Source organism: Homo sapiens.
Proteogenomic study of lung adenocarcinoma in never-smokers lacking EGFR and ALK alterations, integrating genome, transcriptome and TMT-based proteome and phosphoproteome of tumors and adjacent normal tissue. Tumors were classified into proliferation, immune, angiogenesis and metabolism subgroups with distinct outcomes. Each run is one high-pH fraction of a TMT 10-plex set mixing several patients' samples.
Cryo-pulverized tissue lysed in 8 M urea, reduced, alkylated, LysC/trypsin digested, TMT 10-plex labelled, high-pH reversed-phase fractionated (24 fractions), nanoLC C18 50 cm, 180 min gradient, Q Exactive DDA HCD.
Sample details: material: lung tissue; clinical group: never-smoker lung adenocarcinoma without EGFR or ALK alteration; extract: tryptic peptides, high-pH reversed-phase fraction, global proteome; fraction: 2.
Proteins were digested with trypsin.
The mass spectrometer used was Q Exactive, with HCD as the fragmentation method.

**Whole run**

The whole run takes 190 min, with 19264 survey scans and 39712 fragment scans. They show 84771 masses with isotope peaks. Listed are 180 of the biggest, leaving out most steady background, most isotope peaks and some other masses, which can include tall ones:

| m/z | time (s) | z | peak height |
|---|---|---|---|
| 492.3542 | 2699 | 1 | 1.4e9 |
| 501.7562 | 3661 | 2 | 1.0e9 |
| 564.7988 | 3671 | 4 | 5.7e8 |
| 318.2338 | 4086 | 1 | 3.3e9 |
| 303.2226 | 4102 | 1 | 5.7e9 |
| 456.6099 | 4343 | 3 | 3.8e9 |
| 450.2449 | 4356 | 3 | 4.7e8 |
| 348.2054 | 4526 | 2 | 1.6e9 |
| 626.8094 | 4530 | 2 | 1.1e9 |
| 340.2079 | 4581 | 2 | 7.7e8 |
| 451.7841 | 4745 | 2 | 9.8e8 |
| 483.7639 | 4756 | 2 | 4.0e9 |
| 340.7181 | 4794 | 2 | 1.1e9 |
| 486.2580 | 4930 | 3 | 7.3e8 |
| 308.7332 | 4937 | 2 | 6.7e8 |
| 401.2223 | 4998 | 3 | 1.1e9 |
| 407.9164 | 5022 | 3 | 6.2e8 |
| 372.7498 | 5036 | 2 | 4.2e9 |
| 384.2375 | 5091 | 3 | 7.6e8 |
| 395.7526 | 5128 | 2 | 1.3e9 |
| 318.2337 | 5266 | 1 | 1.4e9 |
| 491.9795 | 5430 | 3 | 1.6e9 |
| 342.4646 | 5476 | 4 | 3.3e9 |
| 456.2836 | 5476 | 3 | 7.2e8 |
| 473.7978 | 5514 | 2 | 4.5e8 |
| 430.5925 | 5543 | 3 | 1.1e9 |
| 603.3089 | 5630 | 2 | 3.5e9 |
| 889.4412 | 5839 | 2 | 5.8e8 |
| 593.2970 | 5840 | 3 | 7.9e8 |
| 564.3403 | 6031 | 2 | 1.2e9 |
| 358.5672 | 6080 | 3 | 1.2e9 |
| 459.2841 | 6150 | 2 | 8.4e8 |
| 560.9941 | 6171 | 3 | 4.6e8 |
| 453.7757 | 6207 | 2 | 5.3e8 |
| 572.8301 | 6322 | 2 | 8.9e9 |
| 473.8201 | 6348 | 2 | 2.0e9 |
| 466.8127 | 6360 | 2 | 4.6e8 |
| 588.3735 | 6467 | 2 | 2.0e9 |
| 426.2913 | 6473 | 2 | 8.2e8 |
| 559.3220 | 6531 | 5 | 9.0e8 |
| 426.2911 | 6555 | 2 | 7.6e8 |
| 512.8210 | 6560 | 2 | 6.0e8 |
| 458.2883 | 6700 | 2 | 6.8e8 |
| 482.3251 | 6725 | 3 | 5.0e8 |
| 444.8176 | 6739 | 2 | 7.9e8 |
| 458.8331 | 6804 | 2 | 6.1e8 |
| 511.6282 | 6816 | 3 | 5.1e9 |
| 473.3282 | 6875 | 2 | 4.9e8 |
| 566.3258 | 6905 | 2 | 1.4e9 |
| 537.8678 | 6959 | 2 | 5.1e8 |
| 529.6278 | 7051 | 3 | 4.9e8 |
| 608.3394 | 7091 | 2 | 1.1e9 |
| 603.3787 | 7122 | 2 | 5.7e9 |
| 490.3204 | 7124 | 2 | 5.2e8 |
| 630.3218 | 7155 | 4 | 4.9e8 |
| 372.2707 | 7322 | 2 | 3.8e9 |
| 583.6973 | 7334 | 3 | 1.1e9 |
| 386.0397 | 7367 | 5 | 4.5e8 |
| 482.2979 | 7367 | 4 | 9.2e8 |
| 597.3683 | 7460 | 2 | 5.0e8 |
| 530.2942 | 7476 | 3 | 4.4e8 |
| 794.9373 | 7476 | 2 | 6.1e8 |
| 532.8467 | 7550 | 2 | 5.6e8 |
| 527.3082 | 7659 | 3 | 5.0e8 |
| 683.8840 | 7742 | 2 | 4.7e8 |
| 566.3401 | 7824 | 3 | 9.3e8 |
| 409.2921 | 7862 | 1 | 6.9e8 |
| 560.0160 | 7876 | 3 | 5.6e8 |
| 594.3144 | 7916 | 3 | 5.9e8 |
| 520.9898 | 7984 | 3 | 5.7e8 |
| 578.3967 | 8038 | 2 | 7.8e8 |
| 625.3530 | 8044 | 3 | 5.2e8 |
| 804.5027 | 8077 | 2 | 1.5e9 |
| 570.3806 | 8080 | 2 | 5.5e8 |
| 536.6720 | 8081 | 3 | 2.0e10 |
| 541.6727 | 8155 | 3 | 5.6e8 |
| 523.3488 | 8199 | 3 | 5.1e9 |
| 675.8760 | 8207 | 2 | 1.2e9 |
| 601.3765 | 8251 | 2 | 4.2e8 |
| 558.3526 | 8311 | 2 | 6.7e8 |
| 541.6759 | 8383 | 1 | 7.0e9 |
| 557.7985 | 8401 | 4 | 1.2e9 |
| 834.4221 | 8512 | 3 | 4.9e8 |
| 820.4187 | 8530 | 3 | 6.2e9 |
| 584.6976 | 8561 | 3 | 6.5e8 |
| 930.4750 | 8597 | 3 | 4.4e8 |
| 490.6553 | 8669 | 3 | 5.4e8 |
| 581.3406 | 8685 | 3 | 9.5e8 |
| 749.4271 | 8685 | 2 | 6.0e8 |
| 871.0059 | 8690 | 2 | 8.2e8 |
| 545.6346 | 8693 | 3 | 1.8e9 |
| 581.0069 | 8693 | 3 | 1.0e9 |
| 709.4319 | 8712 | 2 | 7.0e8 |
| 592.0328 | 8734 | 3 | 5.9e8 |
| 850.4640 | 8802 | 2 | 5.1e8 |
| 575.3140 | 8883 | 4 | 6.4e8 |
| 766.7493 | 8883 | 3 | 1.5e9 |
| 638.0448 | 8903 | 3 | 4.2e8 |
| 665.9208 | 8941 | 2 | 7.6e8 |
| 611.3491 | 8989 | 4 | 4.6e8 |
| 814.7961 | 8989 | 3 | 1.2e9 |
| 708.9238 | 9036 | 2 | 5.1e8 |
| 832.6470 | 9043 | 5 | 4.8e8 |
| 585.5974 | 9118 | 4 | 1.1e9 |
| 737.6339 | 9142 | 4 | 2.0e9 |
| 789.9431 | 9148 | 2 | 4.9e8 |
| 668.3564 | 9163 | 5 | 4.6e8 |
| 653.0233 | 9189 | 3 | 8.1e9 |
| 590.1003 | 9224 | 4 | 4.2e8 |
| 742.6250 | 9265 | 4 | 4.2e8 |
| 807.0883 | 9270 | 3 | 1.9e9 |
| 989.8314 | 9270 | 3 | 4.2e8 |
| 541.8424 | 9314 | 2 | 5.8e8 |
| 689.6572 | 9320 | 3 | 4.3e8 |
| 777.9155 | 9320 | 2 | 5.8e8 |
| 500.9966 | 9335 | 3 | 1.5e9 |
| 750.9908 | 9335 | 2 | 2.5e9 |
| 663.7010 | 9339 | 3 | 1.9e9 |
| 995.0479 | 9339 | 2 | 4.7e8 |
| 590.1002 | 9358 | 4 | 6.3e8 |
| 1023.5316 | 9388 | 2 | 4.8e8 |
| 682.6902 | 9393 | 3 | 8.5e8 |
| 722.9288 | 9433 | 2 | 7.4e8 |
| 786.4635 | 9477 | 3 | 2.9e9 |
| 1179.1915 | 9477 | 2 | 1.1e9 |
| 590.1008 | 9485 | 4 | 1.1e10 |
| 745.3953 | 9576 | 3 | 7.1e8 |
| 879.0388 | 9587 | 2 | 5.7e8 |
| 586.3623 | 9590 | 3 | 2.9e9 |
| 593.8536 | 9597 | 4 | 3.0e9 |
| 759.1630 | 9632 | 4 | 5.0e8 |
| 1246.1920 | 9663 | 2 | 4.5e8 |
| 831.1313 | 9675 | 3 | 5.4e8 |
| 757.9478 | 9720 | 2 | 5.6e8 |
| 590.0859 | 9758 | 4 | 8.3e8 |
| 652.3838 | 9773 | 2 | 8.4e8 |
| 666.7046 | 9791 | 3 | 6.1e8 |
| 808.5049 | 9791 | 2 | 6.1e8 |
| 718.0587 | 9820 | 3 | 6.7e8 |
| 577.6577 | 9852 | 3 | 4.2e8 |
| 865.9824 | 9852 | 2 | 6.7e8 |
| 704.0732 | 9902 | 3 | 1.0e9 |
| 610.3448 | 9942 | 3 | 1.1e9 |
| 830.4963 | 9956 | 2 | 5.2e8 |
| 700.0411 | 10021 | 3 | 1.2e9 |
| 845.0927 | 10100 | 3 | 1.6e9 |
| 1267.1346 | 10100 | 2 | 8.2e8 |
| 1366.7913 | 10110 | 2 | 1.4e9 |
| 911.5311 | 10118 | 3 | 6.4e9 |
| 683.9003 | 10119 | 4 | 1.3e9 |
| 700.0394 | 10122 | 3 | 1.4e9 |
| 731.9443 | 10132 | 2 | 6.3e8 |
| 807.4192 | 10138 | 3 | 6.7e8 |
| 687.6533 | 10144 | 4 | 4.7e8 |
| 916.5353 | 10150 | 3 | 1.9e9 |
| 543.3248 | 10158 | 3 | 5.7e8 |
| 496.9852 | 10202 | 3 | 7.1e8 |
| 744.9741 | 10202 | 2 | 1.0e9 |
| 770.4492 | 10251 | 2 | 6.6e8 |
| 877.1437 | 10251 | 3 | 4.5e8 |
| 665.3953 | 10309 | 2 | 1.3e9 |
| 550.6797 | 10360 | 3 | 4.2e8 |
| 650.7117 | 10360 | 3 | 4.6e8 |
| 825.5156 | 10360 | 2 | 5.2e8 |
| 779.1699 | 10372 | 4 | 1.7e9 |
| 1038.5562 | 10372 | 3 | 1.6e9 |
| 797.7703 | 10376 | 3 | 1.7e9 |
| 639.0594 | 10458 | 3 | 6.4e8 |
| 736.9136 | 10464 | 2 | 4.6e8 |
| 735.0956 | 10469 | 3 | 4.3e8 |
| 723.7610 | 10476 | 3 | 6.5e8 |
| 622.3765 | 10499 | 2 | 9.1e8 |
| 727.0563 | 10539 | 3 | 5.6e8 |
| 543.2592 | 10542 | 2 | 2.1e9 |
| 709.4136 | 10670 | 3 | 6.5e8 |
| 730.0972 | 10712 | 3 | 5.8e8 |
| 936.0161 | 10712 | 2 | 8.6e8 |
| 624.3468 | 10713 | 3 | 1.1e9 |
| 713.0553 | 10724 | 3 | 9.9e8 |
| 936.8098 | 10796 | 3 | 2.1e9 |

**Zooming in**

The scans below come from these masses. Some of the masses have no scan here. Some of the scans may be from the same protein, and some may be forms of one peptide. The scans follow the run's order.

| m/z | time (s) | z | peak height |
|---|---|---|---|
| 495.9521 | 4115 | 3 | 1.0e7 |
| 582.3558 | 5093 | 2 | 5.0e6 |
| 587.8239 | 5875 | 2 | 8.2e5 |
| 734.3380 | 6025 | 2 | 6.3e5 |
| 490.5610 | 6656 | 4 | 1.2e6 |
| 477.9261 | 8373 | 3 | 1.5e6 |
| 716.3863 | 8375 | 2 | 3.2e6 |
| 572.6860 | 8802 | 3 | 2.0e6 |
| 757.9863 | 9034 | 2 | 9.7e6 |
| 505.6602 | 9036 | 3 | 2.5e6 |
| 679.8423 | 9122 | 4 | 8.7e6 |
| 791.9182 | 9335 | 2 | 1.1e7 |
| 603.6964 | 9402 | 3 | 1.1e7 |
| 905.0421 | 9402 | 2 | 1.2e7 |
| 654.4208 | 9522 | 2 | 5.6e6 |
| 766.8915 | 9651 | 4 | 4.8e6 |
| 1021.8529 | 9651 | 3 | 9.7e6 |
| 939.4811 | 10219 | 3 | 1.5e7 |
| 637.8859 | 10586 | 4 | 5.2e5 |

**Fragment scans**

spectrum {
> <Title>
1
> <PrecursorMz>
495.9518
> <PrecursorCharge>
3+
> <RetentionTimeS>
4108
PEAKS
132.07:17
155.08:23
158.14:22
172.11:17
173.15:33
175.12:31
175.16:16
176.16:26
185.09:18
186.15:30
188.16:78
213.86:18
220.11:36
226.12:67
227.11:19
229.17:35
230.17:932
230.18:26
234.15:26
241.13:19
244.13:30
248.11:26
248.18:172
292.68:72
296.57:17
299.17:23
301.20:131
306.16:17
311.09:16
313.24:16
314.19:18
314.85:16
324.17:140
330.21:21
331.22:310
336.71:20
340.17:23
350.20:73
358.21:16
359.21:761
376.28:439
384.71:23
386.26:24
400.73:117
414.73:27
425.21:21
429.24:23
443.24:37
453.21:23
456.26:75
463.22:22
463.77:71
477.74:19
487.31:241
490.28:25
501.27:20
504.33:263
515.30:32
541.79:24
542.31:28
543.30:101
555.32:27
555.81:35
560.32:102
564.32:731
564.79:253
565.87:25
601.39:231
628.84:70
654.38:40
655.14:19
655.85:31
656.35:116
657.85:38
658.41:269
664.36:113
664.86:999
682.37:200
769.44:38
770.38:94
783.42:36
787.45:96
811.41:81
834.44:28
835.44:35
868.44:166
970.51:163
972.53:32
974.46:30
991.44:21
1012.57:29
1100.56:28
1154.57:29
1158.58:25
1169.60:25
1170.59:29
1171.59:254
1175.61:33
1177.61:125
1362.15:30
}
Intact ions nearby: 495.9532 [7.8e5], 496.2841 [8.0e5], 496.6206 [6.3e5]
Ions assigned: 230.17 (cleaved tag), 359.21 (b(1)), 564.32 (y(8)++), 376.28 (y(1)), 331.22 (a(1)), 658.41 (y(4)), 504.33 (y(2)), 487.31 (y(2)-NH3), 601.39 (y(3)), 682.37 (b(4)-NH3), 868.44 (b(6)-NH3), 301.20 (y(3)++), 543.30 (b(3)), 787.45 (y(5)), 811.41 (b(5)-NH3), 456.26 (b(2)), 350.20 (b(4)++), 292.68 (y(3)-NH3++), 463.77 (y(6)-NH3++), 226.12 (PQ internal), 769.44 (y(5)-H2O), 443.24 (b(6)++), 555.81 (y(8)-NH3++), 515.30 (a(3)), 1012.57 (y(7)-H2O), 555.32 (y(8)-H2O++), 414.73 (b(5)++), 490.28 (prec-NH3+++), 155.08 (GP internal), 185.09 (PS internal)
Best candidate: [TMT6plex]-EPSREGPQK[TMT6plex]
ID confidence: 0.99
From: UDP-glucose:glycoprotein glucosyltransferase 1 (UGGT1, Q9NYU2)

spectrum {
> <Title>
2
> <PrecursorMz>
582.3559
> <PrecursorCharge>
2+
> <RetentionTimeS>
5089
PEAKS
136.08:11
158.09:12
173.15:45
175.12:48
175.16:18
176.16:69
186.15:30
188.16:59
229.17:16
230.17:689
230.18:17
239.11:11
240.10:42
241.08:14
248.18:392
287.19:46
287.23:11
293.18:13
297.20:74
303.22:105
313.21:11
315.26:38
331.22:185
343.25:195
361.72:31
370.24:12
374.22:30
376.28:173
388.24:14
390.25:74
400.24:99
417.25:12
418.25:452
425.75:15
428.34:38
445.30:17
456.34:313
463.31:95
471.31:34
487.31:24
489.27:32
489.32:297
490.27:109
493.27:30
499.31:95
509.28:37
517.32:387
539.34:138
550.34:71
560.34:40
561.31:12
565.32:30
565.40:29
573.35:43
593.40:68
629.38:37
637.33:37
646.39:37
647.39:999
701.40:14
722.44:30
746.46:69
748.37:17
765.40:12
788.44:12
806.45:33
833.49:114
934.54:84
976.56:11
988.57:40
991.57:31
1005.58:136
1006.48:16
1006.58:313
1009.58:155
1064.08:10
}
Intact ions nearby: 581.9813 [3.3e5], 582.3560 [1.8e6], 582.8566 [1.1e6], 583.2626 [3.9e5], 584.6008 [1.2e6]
Ions assigned: 647.39 (y(4)), 230.17 (cleaved tag), 418.25 (b(2)), 517.32 (b(3)), 489.32 (a(3)), 331.22 (b(1)), 376.28 (y(1)), 833.49 (y(6)), 303.22 (a(1)), 400.24 (b(2)-H2O), 463.31 (y(2)), 499.31 (b(3)-H2O), 390.25 (a(2)), 550.34 (y(3)), 746.46 (y(5)), 573.35 (prec-H2O++), 629.38 (y(4)-H2O), 445.30 (y(2)-H2O), 701.40 (b(5)), 788.44 (b(6)), 417.25 (y(6)++)
Best candidate: [TMT6plex]-TSVPSSK[TMT6plex]
ID confidence: 0.99
From: Clathrin interactor 1 (CLINT1, Q14677) (or a close relative)

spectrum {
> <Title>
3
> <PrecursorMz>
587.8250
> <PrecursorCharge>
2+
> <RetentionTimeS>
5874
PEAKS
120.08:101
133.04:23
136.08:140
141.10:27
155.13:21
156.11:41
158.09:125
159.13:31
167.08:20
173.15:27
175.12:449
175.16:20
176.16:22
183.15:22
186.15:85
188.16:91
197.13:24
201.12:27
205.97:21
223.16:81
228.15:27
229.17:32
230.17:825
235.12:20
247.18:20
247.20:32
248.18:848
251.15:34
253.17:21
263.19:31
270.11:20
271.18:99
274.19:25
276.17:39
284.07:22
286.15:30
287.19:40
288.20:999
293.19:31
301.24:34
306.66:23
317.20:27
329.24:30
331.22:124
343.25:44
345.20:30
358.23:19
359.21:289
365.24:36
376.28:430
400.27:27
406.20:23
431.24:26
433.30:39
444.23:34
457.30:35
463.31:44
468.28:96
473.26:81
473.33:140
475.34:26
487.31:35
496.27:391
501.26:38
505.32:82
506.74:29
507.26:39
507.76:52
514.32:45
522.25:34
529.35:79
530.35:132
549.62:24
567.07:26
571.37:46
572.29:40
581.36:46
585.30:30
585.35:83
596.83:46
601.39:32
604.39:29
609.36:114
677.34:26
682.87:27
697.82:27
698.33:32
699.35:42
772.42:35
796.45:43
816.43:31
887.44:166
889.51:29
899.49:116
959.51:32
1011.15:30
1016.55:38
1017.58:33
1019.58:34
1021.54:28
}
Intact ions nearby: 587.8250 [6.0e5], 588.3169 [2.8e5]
Ions assigned: 288.20 (y(2)), 230.17 (cleaved tag), 175.12 (y(1)), 496.27 (b(2)), 359.21 (b(1)), 887.44 (b(5)), 136.08 (Imm-Y), 158.09 (y(1)-NH3), 331.22 (a(1)), 609.36 (b(3)), 271.18 (y(2)-NH3), 468.28 (a(2)), 581.36 (a(3)), 772.42 (b(4)), 444.23 (b(5)++), 816.43 (y(6))
Best candidate: [TMT6plex]-EHIYDLR
ID confidence: 0.90
From: Clathrin interactor 1 (CLINT1, Q14677)

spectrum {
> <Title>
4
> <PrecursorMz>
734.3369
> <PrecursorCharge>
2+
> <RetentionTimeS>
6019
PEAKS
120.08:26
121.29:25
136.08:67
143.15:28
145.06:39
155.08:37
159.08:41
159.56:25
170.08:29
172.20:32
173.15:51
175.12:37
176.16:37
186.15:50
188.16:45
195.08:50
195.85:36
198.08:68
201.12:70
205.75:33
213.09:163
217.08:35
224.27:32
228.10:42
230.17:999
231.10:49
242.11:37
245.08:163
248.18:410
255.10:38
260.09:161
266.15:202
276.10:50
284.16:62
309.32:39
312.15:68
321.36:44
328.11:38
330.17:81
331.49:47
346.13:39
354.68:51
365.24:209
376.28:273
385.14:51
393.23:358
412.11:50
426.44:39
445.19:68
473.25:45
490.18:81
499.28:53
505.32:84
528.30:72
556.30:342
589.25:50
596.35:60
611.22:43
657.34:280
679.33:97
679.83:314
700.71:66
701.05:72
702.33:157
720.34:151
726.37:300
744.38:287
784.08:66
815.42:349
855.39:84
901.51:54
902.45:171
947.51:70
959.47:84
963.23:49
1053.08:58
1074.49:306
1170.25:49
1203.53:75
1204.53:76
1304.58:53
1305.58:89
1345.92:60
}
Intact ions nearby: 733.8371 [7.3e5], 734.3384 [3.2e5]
Ions assigned: 230.17 (cleaved tag), 393.23 (b(1)), 815.42 (b(5)), 556.30 (b(2)), 1074.49 (b(8)), 726.37 (b(4)-H2O), 744.38 (b(4)), 657.34 (b(3)), 365.24 (a(1)), 902.45 (b(6)), 260.09 (SGD internal), 702.33 (prec-CH4SO++), 959.47 (b(7)), 330.17 (y(3)-CH4SO), 1204.53 (b(9) M+1), 1203.53 (b(9)), 528.30 (a(2)), 201.12 (y(2)-CH4SO), 445.19 (y(4)-CH4SO), 136.08 (Imm-Y), 589.25 (y(6)-CH4SO)
Best candidate: [TMT6plex]-YYTSASGDEM[Oxidation]V
ID confidence: 0.90
From: Heat shock protein HSP 90-alpha (HSP90AA1, P07900)

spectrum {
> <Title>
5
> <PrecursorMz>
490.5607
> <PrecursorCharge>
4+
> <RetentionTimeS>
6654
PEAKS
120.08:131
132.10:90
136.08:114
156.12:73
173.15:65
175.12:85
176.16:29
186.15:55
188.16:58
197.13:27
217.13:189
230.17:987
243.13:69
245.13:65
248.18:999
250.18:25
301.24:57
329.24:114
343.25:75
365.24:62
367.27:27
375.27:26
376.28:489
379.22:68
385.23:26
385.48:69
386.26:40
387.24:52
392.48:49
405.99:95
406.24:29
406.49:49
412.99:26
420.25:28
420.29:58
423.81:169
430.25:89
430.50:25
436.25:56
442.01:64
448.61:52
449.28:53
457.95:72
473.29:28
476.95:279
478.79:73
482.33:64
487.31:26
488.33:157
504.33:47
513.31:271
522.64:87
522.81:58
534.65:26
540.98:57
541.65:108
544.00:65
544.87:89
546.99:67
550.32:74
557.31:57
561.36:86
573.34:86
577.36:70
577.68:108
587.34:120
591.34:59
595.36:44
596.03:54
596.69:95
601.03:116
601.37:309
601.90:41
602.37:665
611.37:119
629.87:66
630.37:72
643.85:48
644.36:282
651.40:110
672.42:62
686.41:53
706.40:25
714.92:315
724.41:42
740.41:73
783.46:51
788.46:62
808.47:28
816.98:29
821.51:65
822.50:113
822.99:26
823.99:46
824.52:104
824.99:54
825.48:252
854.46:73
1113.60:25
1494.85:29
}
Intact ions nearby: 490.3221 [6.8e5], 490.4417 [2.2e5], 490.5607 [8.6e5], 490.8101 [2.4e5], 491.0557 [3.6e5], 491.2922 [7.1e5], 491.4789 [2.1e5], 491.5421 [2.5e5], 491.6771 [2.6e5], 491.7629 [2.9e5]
Ions assigned: 230.17 (cleaved tag), 376.28 (y(1)), 423.81 (y(3)++), 488.33 (y(4)++), 611.37 (b(3)-NH3), 544.87 (y(5)++), 343.25 (b(1)), 740.41 (b(4)-NH3), 854.46 (b(5)-NH3), 379.22 (b(4)++), 482.33 (b(2)-NH3), 557.31 (b(7)++), 436.25 (b(5)++), 601.90 (y(6)++), 367.27 (y(2)++), 250.18 (b(2)++), 1113.60 (b(7))
Best candidate: [TMT6plex]-LREENLELK[TMT6plex]K[TMT6plex]
ID confidence: 0.90
From: TNFAIP3-interacting protein 1 (TNIP1, Q15025)

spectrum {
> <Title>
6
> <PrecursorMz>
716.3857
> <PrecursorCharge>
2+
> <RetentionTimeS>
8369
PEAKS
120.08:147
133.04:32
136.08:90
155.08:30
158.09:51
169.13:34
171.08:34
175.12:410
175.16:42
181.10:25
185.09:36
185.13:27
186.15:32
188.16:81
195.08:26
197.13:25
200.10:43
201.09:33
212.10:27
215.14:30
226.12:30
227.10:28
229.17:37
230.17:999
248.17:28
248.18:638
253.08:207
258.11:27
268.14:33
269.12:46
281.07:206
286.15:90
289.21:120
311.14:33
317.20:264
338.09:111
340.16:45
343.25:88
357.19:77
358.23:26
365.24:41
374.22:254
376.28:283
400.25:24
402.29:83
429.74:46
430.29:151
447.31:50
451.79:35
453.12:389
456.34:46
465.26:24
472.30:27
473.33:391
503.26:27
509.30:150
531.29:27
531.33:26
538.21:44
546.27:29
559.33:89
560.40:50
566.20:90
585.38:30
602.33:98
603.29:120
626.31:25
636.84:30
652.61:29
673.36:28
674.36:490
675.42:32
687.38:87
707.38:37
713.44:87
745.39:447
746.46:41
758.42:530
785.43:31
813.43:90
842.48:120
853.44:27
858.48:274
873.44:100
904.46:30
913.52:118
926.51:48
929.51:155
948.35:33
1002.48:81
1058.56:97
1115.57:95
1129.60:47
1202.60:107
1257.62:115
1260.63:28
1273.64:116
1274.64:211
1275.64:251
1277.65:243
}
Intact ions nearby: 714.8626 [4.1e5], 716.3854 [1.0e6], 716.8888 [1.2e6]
Ions assigned: 230.17 (cleaved tag), 758.42 (y(7)), 674.36 (b(4)), 745.39 (b(5)), 175.12 (y(1)), 858.48 (b(6)), 317.20 (b(1)), 374.22 (y(3)), 929.51 (b(7)), 430.29 (b(2)), 289.21 (a(1)), 873.44 (y(8)), 1058.56 (b(8)), 1115.57 (y(10)), 286.15 (y(2)-NH3), 559.33 (b(3)), 687.38 (y(6)), 402.29 (a(2)), 1002.48 (y(9)), 357.19 (y(3)-NH3), 158.09 (y(1)-NH3), 1129.60 (b(9)), 707.38 (prec-H2O++), 503.26 (y(4)), 531.33 (a(3))
Best candidate: [TMT6plex]-SLEDALAEAQR
ID confidence: 0.99
From: Structural maintenance of chromosomes protein 2 (SMC2, O95347)

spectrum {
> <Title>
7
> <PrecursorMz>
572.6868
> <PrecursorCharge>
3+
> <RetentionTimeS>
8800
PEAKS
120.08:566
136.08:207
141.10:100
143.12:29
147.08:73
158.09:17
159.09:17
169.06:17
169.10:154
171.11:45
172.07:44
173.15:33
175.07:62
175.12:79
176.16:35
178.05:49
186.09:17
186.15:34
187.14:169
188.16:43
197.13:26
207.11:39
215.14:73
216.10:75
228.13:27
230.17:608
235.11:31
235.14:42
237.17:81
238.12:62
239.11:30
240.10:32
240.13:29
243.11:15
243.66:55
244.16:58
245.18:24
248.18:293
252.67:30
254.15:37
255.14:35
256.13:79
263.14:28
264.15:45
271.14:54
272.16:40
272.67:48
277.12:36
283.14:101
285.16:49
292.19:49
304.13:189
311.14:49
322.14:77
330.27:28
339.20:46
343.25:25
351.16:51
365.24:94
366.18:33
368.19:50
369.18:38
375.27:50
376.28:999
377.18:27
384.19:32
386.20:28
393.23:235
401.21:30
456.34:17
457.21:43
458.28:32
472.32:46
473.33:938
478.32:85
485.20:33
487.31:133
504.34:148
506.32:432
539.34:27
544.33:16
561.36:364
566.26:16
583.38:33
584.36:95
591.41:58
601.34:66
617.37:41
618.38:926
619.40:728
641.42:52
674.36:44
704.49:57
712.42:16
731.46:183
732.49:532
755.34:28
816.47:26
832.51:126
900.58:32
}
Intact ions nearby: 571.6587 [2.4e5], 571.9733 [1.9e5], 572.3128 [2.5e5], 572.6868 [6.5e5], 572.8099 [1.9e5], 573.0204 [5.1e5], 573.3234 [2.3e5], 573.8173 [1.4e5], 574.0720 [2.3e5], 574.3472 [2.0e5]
Ions assigned: 376.28 (y(1)), 473.33 (y(2)), 619.40 (b(3)), 230.17 (cleaved tag), 732.49 (b(4)), 506.32 (b(2)), 393.23 (b(1)), 136.08 (Imm-Y), 584.36 (y(3)-NH3), 365.24 (a(1)), 478.32 (a(2)), 237.17 (y(2)++), 256.13 (PAS internal), 238.12 (PAS-H2O internal), 591.41 (a(3)), 704.49 (a(4)), 583.38 (y(3)-H2O), 384.19 (PASQ internal), 900.58 (b(6)), 816.47 (y(5)), 712.42 (y(4)-NH3)
Best candidate: [TMT6plex]-YILIPASQQPK[TMT6plex]
ID confidence: 0.99
From: Indoleamine 2,3-dioxygenase 1 (IDO1, P14902)

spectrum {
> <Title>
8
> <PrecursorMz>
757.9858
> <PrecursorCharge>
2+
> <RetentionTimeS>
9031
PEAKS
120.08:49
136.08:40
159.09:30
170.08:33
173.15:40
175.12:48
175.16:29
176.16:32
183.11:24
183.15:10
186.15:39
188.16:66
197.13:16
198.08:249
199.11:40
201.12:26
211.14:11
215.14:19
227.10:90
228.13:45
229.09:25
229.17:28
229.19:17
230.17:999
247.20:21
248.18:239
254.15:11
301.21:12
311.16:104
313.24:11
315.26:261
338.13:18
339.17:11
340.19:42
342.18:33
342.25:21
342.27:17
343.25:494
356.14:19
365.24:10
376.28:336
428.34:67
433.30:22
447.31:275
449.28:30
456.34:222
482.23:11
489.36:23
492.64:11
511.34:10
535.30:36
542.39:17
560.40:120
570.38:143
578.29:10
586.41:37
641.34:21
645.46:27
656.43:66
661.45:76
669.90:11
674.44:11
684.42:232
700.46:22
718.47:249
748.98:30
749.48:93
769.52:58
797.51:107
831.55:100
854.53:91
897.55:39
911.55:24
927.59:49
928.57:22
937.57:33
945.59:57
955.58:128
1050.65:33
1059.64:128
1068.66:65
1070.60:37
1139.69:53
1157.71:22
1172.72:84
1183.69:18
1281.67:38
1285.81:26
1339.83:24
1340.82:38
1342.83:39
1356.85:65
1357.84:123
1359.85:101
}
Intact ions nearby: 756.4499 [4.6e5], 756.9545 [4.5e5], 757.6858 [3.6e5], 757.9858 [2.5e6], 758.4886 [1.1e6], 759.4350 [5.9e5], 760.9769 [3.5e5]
Ions assigned: 230.17 (cleaved tag), 343.25 (b(1)), 376.28 (y(1)), 447.31 (y(2)), 315.26 (a(1)), 718.47 (y(5)), 684.42 (b(4)), 456.34 (b(2)), 570.38 (b(3)), 955.58 (b(7)), 1059.64 (y(8)), 560.40 (y(3)), 797.51 (b(5)), 831.55 (y(6)), 749.48 (prec-NH3++), 854.53 (b(6)), 1172.72 (y(9)), 661.45 (y(4)), 428.34 (a(2)), 656.43 (a(4)), 1068.66 (b(8)), 769.52 (a(5)), 945.59 (y(7)), 1139.69 (b(9)), 927.59 (y(7)-H2O), 228.13 (IN internal), 937.57 (b(7)-H2O), 342.18 (INN internal), 1050.65 (b(8)-H2O), 748.98 (prec-H2O++), 229.09 (NN internal), 700.46 (y(5)-H2O), 928.57 (y(7)-NH3), 215.14 (TI internal), 542.39 (a(3)), 197.13 (TI-H2O internal)
Best candidate: [TMT6plex]-LINNLGTIAK[TMT6plex]
ID confidence: 0.99
From: Heat shock protein HSP 90-alpha (HSP90AA1, P07900) (or a close relative)

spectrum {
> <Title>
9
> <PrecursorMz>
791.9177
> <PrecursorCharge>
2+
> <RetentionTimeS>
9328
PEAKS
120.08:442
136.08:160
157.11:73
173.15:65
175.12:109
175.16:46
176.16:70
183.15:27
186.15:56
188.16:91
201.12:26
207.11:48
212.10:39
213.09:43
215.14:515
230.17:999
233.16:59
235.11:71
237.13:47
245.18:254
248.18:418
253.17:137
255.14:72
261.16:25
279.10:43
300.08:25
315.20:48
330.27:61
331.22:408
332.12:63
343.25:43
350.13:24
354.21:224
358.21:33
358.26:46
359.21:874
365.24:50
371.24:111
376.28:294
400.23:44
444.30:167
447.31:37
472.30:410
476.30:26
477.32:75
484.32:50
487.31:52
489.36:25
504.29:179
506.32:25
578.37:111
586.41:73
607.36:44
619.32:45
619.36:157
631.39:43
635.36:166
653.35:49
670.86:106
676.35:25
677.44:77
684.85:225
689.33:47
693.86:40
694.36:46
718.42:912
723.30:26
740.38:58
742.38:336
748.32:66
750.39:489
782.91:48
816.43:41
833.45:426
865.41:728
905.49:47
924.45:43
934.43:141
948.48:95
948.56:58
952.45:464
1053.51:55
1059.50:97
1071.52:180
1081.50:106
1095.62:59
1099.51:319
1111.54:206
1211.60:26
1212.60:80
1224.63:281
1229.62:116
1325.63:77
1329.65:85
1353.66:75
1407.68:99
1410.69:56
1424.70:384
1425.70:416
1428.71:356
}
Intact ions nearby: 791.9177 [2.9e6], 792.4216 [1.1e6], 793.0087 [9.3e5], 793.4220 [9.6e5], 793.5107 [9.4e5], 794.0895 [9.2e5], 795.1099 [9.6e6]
Ions assigned: 230.17 (cleaved tag), 718.42 (y(6)), 359.21 (b(1)), 865.41 (b(5)), 215.14 (y(2)), 750.39 (b(4)), 952.45 (b(6)), 120.08 (Imm-F), 833.45 (y(7)), 472.30 (b(2)), 331.22 (a(1)), 1099.51 (b(7)), 1224.63 (y(10)), 684.85 (b(9)++), 354.21 (y(3)-NH3), 1111.54 (y(9)), 1071.52 (a(7)), 504.29 (SFIR internal), 444.30 (a(2)), 635.36 (b(3)), 136.08 (Imm-Y), 934.43 (b(6)-H2O), 371.24 (y(3)), 1081.50 (b(7)-H2O), 948.48 (y(8)), 1212.60 (b(8)), 235.11 (SF internal), 332.12 (DSF-H2O internal), 233.16 (FI-CO internal), 484.32 (y(4)), 782.91 (prec-H2O++), 207.11 (SF-CO internal), 607.36 (a(3)), 279.10 (YD internal), 631.39 (y(5)), 924.45 (a(6)), 816.43 (y(7)-NH3), 261.16 (FI internal), 350.13 (DSF internal)
Best candidate: [TMT6plex]-EIYDDSFIRPV
ID confidence: 0.99
From: UDP-glucose:glycoprotein glucosyltransferase 1 (UGGT1, Q9NYU2)

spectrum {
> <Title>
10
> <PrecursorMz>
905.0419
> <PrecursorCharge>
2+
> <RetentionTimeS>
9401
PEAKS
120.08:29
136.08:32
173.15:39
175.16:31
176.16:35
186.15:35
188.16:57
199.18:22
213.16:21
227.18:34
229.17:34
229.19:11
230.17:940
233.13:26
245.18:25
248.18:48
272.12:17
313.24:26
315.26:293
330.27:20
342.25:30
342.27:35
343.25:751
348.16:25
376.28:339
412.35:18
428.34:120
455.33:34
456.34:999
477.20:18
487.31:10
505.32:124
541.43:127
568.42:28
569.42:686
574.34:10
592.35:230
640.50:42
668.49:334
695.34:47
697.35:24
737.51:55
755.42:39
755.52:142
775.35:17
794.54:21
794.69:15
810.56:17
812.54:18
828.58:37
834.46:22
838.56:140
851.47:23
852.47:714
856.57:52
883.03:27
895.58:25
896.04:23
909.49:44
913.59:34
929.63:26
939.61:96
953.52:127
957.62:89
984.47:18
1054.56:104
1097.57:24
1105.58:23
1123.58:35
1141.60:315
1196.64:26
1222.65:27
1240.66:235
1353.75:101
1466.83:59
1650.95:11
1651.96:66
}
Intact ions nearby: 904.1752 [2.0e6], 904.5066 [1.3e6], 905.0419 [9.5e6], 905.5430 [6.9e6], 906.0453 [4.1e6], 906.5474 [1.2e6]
Ions assigned: 456.34 (b(2)), 230.17 (cleaved tag), 343.25 (b(1)), 852.47 (y(5)), 569.42 (b(3)), 376.28 (y(1)), 668.49 (b(4)), 1141.60 (y(8)), 315.26 (a(1)), 1240.66 (y(9)), 592.35 (y(3)), 755.52 (b(5)), 838.56 (b(6)-H2O), 541.43 (a(3)), 953.52 (y(6)), 505.32 (y(2)), 428.34 (a(2)), 1054.56 (y(7)), 1353.75 (y(10)), 939.61 (b(7)-H2O), 957.62 (b(7)), 1466.83 (y(11)), 737.51 (b(5)-H2O), 856.57 (b(6)), 640.50 (a(4)), 755.42 (y(4)), 828.58 (a(6)), 1123.58 (y(8)-H2O), 227.18 (LI internal), 136.08 (Imm-Y), 1222.65 (y(9)-H2O), 929.63 (a(7)), 348.16 (PYS internal), 896.04 (prec-H2O++), 199.18 (LI-CO internal), 834.46 (y(5)-H2O), 213.16 (IV internal), 477.20 (PYSE internal), 487.31 (y(2)-H2O), 574.34 (y(3)-H2O)
Best candidate: [TMT6plex]-LLIVSTTPYSEK[TMT6plex]
ID confidence: 0.99
From: RuvB-like 2 (RUVBL2, Q9Y230)

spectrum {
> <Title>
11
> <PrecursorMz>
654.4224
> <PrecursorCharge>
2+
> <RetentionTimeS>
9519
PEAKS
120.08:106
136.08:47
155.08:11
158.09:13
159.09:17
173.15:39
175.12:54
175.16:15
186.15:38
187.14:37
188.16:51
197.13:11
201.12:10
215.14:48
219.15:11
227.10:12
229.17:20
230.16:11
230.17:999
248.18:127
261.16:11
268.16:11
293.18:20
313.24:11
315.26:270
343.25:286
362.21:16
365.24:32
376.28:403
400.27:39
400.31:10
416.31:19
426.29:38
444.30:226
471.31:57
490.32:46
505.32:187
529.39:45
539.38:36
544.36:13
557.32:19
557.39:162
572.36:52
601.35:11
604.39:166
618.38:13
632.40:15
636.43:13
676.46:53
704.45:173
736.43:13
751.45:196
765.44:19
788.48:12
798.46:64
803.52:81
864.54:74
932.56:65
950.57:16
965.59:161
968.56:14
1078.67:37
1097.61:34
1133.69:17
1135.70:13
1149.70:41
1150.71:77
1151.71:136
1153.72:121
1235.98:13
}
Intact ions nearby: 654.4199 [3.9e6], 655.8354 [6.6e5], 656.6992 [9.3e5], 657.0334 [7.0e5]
Ions assigned: 230.17 (cleaved tag), 376.28 (y(1)), 343.25 (b(1)), 315.26 (a(1)), 444.30 (b(2)), 751.45 (y(4)), 505.32 (y(2)), 704.45 (b(4)), 604.39 (y(3)), 557.39 (b(3)), 965.59 (y(6)), 120.08 (Imm-F), 803.52 (b(5)), 864.54 (y(5)), 932.56 (b(6)), 676.46 (a(4)), 215.14 (TL internal), 529.39 (a(3)), 426.29 (b(2)-H2O), 187.14 (TL-CO internal), 539.38 (b(3)-H2O), 416.31 (a(2)), 362.21 (TLF internal), 197.13 (TL-H2O internal), 261.16 (LF internal)
Best candidate: [TMT6plex]-ITLFVEK[TMT6plex]
ID confidence: 0.99
From: Heat shock protein HSP 90-alpha (HSP90AA1, P07900) (or a close relative)

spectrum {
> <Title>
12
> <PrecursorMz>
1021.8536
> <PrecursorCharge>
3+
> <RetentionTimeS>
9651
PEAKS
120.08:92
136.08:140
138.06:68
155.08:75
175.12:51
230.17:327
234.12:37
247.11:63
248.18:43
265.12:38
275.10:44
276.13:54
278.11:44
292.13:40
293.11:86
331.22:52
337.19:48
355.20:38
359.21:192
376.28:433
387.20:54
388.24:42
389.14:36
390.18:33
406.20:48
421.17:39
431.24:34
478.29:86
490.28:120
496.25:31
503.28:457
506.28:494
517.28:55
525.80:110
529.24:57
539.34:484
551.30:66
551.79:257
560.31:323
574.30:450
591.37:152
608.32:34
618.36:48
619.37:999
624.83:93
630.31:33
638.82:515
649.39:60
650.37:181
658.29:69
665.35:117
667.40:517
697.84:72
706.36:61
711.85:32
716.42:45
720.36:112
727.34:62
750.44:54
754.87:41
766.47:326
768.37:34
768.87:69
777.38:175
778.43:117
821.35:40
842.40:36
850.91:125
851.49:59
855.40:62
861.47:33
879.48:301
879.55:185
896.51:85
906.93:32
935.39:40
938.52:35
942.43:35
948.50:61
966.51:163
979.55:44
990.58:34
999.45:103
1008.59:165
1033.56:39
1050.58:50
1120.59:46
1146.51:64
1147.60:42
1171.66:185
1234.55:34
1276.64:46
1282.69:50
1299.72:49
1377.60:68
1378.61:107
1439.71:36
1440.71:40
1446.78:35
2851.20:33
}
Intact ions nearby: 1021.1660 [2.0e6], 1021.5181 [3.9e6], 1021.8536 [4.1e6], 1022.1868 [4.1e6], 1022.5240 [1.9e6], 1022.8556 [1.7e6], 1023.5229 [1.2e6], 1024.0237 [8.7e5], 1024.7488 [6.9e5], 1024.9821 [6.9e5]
Ions assigned: 619.37 (b(3)), 667.40 (y(3)), 506.28 (b(2)), 539.34 (y(2)), 376.28 (y(1)), 230.17 (cleaved tag), 766.47 (y(4)), 879.48 (b(5)), 359.21 (b(1)), 879.55 (y(5)), 1171.66 (y(7)), 1008.59 (y(6)), 591.37 (a(3)), 136.08 (Imm-Y), 120.08 (Imm-F), 478.29 (a(2)), 293.11 (EY internal), 649.39 (y(3)-H2O), 851.49 (a(5)), 276.13 (FQ internal), 331.22 (a(1)), 1282.69 (y(8)-NH3), 1299.72 (y(8)), 406.20 (YEL internal), 1276.64 (b(9)-CH4SO), 716.42 (b(4)), 275.10 (EY-H2O internal), 278.11 (YN internal), 1147.60 (b(8)-CH4SO), 292.13 (QY internal), 1440.71 (b(10)-CH4SO M+1), 1033.56 (b(7)-CH4SO), 421.17 (QYE internal), 265.12 (EY-CO internal), 1439.71 (b(10)-CH4SO), 1446.78 (y(9)), 990.58 (y(6)-H2O), 390.18 (NFQ internal), 861.47 (b(5)-H2O)
Best candidate: [TMT6plex]-EFIPYM[Oxidation]ANEYNFQYELVQYK[TMT6plex]
ID confidence: 0.90
From: UDP-glucose:glycoprotein glucosyltransferase 1 (UGGT1, Q9NYU2)

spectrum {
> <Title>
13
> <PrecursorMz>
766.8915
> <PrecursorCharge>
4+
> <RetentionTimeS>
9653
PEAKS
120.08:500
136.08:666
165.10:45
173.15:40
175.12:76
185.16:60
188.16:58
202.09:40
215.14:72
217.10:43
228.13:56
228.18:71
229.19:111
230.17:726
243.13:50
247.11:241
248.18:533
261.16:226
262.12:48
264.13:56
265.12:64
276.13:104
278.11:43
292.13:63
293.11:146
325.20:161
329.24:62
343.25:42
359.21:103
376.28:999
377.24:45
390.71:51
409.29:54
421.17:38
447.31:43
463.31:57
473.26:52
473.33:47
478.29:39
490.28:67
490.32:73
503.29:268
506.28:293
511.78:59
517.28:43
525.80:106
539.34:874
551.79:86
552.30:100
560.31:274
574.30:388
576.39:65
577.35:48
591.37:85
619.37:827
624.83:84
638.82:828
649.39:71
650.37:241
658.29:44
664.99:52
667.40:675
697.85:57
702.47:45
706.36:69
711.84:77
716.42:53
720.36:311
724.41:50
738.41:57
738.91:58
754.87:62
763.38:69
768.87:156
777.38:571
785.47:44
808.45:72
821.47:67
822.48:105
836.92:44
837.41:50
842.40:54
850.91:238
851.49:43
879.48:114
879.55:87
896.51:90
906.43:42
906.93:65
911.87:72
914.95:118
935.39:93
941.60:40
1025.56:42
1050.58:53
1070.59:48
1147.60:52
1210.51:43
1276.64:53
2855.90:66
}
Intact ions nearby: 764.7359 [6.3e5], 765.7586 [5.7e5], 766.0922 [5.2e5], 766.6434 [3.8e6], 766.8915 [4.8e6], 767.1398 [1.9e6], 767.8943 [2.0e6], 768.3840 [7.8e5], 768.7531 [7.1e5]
Ions assigned: 376.28 (y(1)), 539.34 (y(2)), 619.37 (b(3)), 230.17 (cleaved tag), 667.40 (y(3)), 136.08 (Imm-Y), 120.08 (Imm-F), 506.28 (b(2)), 879.48 (b(5)), 359.21 (b(1)), 879.55 (y(5)), 591.37 (a(3)), 649.39 (y(3)-H2O), 716.42 (b(4)), 1276.64 (b(9)-CH4SO), 1147.60 (b(8)-CH4SO), 851.49 (a(5)), 478.29 (a(2)), 421.17 (QYE internal)
Best candidate: [TMT6plex]-EFIPYM[Oxidation]ANEYNFQYELVQYK[TMT6plex] isolated at M+1
ID confidence: 0.50
Lower-ranked matches: [TMT6plex]-EFIPYM[Oxidation]ANEYNFQ[Deamidated]YELVQYK[TMT6plex] - 0.35
From: UDP-glucose:glycoprotein glucosyltransferase 1 (UGGT1, Q9NYU2)

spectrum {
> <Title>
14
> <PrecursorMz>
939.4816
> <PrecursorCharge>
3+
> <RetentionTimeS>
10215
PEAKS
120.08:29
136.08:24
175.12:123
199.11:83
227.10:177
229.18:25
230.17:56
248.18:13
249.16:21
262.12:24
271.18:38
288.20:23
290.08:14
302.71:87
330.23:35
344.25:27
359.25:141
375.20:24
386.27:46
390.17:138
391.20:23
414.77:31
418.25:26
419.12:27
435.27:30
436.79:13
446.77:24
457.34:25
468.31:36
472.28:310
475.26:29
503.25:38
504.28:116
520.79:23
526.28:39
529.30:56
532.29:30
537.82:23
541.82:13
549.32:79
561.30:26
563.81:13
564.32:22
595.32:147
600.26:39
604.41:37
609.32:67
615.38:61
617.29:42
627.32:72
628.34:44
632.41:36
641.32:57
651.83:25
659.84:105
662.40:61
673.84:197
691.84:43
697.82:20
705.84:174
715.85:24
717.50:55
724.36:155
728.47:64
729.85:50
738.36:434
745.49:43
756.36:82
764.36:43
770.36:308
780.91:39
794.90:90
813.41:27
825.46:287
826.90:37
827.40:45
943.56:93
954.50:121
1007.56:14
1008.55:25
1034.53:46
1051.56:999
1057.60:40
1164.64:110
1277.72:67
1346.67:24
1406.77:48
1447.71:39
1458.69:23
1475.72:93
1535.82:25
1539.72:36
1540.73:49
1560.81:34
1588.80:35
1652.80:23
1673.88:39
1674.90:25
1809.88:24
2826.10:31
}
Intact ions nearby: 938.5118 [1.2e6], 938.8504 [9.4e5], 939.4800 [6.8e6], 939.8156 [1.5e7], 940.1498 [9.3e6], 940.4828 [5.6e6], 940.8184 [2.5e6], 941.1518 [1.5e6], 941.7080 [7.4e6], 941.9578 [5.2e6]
Ions assigned: 1051.56 (y(8)), 770.36 (b(10)++), 825.46 (y(6)), 227.10 (PE internal), 705.84 (b(9)++), 390.17 (PEY internal), 175.12 (y(1)), 954.50 (y(7)), 504.28 (b(6)++), 1164.64 (y(9)), 943.56 (b(6)-CH4SO), 1475.72 (b(10)-CH4SO), 199.11 (PE-CO internal), 549.32 (y(4)), 1277.72 (y(10)), 728.47 (b(4)-NH3), 615.38 (b(3)-NH3), 662.40 (y(5)), 641.32 (b(8)++), 230.17 (cleaved tag), 717.50 (a(4)), 1540.73 (b(10) M+1), 1406.77 (y(11)), 1034.53 (y(8)-NH3), 386.27 (b(1)), 827.40 (b(11)++ M+1), 745.49 (b(4)), 764.36 (PEYLNF internal), 617.29 (PEYLN internal), 1057.60 (b(7)-CH4SO), 526.28 (y(8)++), 503.25 (IPEY internal), 271.18 (y(2)-NH3), 826.90 (b(11)++), 604.41 (a(3)), 1539.72 (b(10)), 632.41 (b(3)), 468.31 (b(2)-NH3), 1588.80 (b(11)-CH4SO), 532.29 (y(4)-NH3), 435.27 (y(3)), 120.08 (Imm-F), 419.12 (C[Carbamidomethyl]EE internal), 418.25 (y(3)-NH3), 561.30 (b(7)++), 1535.82 (y(12)), 457.34 (a(2)), 1809.88 (y(14)), 1346.67 (b(9)-CH4SO), 375.20 (LNF internal), 262.12 (NF internal), 446.77 (b(5)++), 136.08 (Imm-Y), 1652.80 (b(11)), 288.20 (y(2)), 391.20 (YLN internal), 1007.56 (b(6)), 290.08 (C[Carbamidomethyl]E internal)
Best candidate: [TMT6plex]-RVFIM[Oxidation]DNC[Carbamidomethyl]EELIPEYLNFIR
ID confidence: 0.99
From: Heat shock protein HSP 90-alpha (HSP90AA1, P07900)

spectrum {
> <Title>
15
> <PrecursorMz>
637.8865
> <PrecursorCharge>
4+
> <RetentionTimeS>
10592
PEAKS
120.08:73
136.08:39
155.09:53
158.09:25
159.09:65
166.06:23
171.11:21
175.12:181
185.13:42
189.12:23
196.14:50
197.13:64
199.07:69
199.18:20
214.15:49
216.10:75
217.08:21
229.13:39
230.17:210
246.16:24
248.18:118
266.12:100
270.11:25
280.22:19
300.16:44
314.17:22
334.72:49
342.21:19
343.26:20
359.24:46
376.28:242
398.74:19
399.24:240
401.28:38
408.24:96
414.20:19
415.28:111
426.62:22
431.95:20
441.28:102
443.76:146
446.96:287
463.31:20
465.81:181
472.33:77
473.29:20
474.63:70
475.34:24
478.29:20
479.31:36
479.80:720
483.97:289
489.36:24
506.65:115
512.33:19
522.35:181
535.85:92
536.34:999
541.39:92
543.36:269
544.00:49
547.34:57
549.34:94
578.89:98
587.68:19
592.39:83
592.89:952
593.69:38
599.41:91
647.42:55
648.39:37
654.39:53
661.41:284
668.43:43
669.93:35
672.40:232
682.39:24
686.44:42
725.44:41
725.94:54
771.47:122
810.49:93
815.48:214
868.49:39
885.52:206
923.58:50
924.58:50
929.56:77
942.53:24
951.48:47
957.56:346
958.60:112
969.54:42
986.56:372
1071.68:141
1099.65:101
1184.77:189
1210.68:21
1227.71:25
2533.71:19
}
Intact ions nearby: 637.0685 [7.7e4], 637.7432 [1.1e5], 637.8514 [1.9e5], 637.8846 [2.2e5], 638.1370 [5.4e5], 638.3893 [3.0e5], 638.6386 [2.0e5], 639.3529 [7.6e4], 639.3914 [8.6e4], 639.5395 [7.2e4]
Ions assigned: 536.34 (b(5)++), 592.89 (b(6)++), 479.80 (b(4)++), 986.56 (y(9)), 483.97 (b(8)+++), 661.41 (b(7)++), 543.36 (y(5)), 672.40 (y(6)), 230.17 (cleaved tag), 885.52 (y(8)), 1184.77 (b(6)), 175.12 (y(1)), 1071.68 (b(5)), 771.47 (y(7)), 958.60 (b(4)), 415.28 (b(3)++), 441.28 (b(7)+++), 1099.65 (y(10)), 266.12 (HQ internal), 472.33 (y(4)), 216.10 (TN internal), 725.94 (b(8)++ M+1), 654.39 (y(6)-H2O), 359.24 (y(3)), 300.16 (VEA internal), 185.13 (AL internal), 969.54 (y(9)-NH3), 725.44 (b(8)++), 229.13 (y(2)-NH3), 868.49 (y(8)-NH3), 1227.71 (y(11)), 158.09 (y(1)-NH3), 246.16 (y(2)), 314.17 (EAL internal), 1210.68 (y(11)-NH3), 342.21 (y(3)-NH3), 414.20 (NVEA internal)
Best candidate: [TMT6plex]-K[TMT6plex]LEEIIHQITNVEALIAR
ID confidence: 0.99
From: Rab3 GTPase-activating protein catalytic subunit (RAB3GAP1, Q15042)
Probable second peptide in the scan: [TMT6plex]-VLVPGDLLILTGNK[TMT6plex]/3 at m/z 637.41, with 376.28 (y(1)), 541.39 (b(3)), 547.34 (y(3)), 648.39 (y(4)), 810.49 (b(6)), 923.58 (b(7))

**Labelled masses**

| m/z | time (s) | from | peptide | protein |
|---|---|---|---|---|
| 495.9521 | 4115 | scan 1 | [TMT6plex]-EPSREGPQK[TMT6plex] | UGGT1 |
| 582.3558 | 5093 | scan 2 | [TMT6plex]-TSVPSSK[TMT6plex] | CLINT1 (or a close relative) |
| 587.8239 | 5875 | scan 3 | [TMT6plex]-EHIYDLR | CLINT1 |
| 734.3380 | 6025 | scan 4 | [TMT6plex]-YYTSASGDEM[Oxidation]V | HSP90AA1 |
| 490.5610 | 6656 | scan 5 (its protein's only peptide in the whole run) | [TMT6plex]-LREENLELK[TMT6plex]K[TMT6plex] | TNIP1 (rests on one peptide) |
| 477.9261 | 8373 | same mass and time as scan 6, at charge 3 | [TMT6plex]-SLEDALAEAQR | SMC2 |
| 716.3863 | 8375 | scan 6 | [TMT6plex]-SLEDALAEAQR | SMC2 |
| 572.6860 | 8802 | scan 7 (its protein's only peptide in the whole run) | [TMT6plex]-YILIPASQQPK[TMT6plex] | IDO1 (rests on one peptide) |
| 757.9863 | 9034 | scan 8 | [TMT6plex]-LINNLGTIAK[TMT6plex] | HSP90AA1 (or a close relative) |
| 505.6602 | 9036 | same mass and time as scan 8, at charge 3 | [TMT6plex]-LINNLGTIAK[TMT6plex] | HSP90AA1 (or a close relative) |
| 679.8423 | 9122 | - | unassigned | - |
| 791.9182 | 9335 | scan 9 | [TMT6plex]-EIYDDSFIRPV | UGGT1 |
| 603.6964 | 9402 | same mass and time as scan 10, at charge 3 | [TMT6plex]-LLIVSTTPYSEK[TMT6plex] | RUVBL2 |
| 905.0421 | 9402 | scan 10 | [TMT6plex]-LLIVSTTPYSEK[TMT6plex] | RUVBL2 |
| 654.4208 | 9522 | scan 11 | [TMT6plex]-ITLFVEK[TMT6plex] | HSP90AA1 (or a close relative) |
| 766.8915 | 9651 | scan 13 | [TMT6plex]-EFIPYM[Oxidation]ANEYNFQYELVQYK[TMT6plex] isolated at M+1 (uncertain) | UGGT1 |
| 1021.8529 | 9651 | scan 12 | [TMT6plex]-EFIPYM[Oxidation]ANEYNFQYELVQYK[TMT6plex] | UGGT1 |
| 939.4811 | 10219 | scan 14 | [TMT6plex]-RVFIM[Oxidation]DNC[Carbamidomethyl]EELIPEYLNFIR | HSP90AA1 |
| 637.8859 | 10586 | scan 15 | [TMT6plex]-K[TMT6plex]LEEIIHQITNVEALIAR | RAB3GAP1 |

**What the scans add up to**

- Scans 1, 9, 12 and 13: 3 peptides of UDP-glucose:glycoprotein glucosyltransferase 1 (UGGT1, Q9NYU2). These scans cover residues 751-761, 1301-1320 and 1543-1551 of its 1555 residues.
- Scans 2 and 3: 2 peptides of Clathrin interactor 1 (CLINT1, Q14677). These scans cover residues 103-109 and 315-321 of its 625 residues. 1 of the peptides could also come from a close relative.
- Scans 4, 8, 11 and 14: 4 peptides of Heat shock protein HSP 90-alpha (HSP90AA1, P07900). These scans cover residues 103-112, 218-224, 367-386 and 465-475 of its 732 residues. 2 of the peptides could also come from a close relative.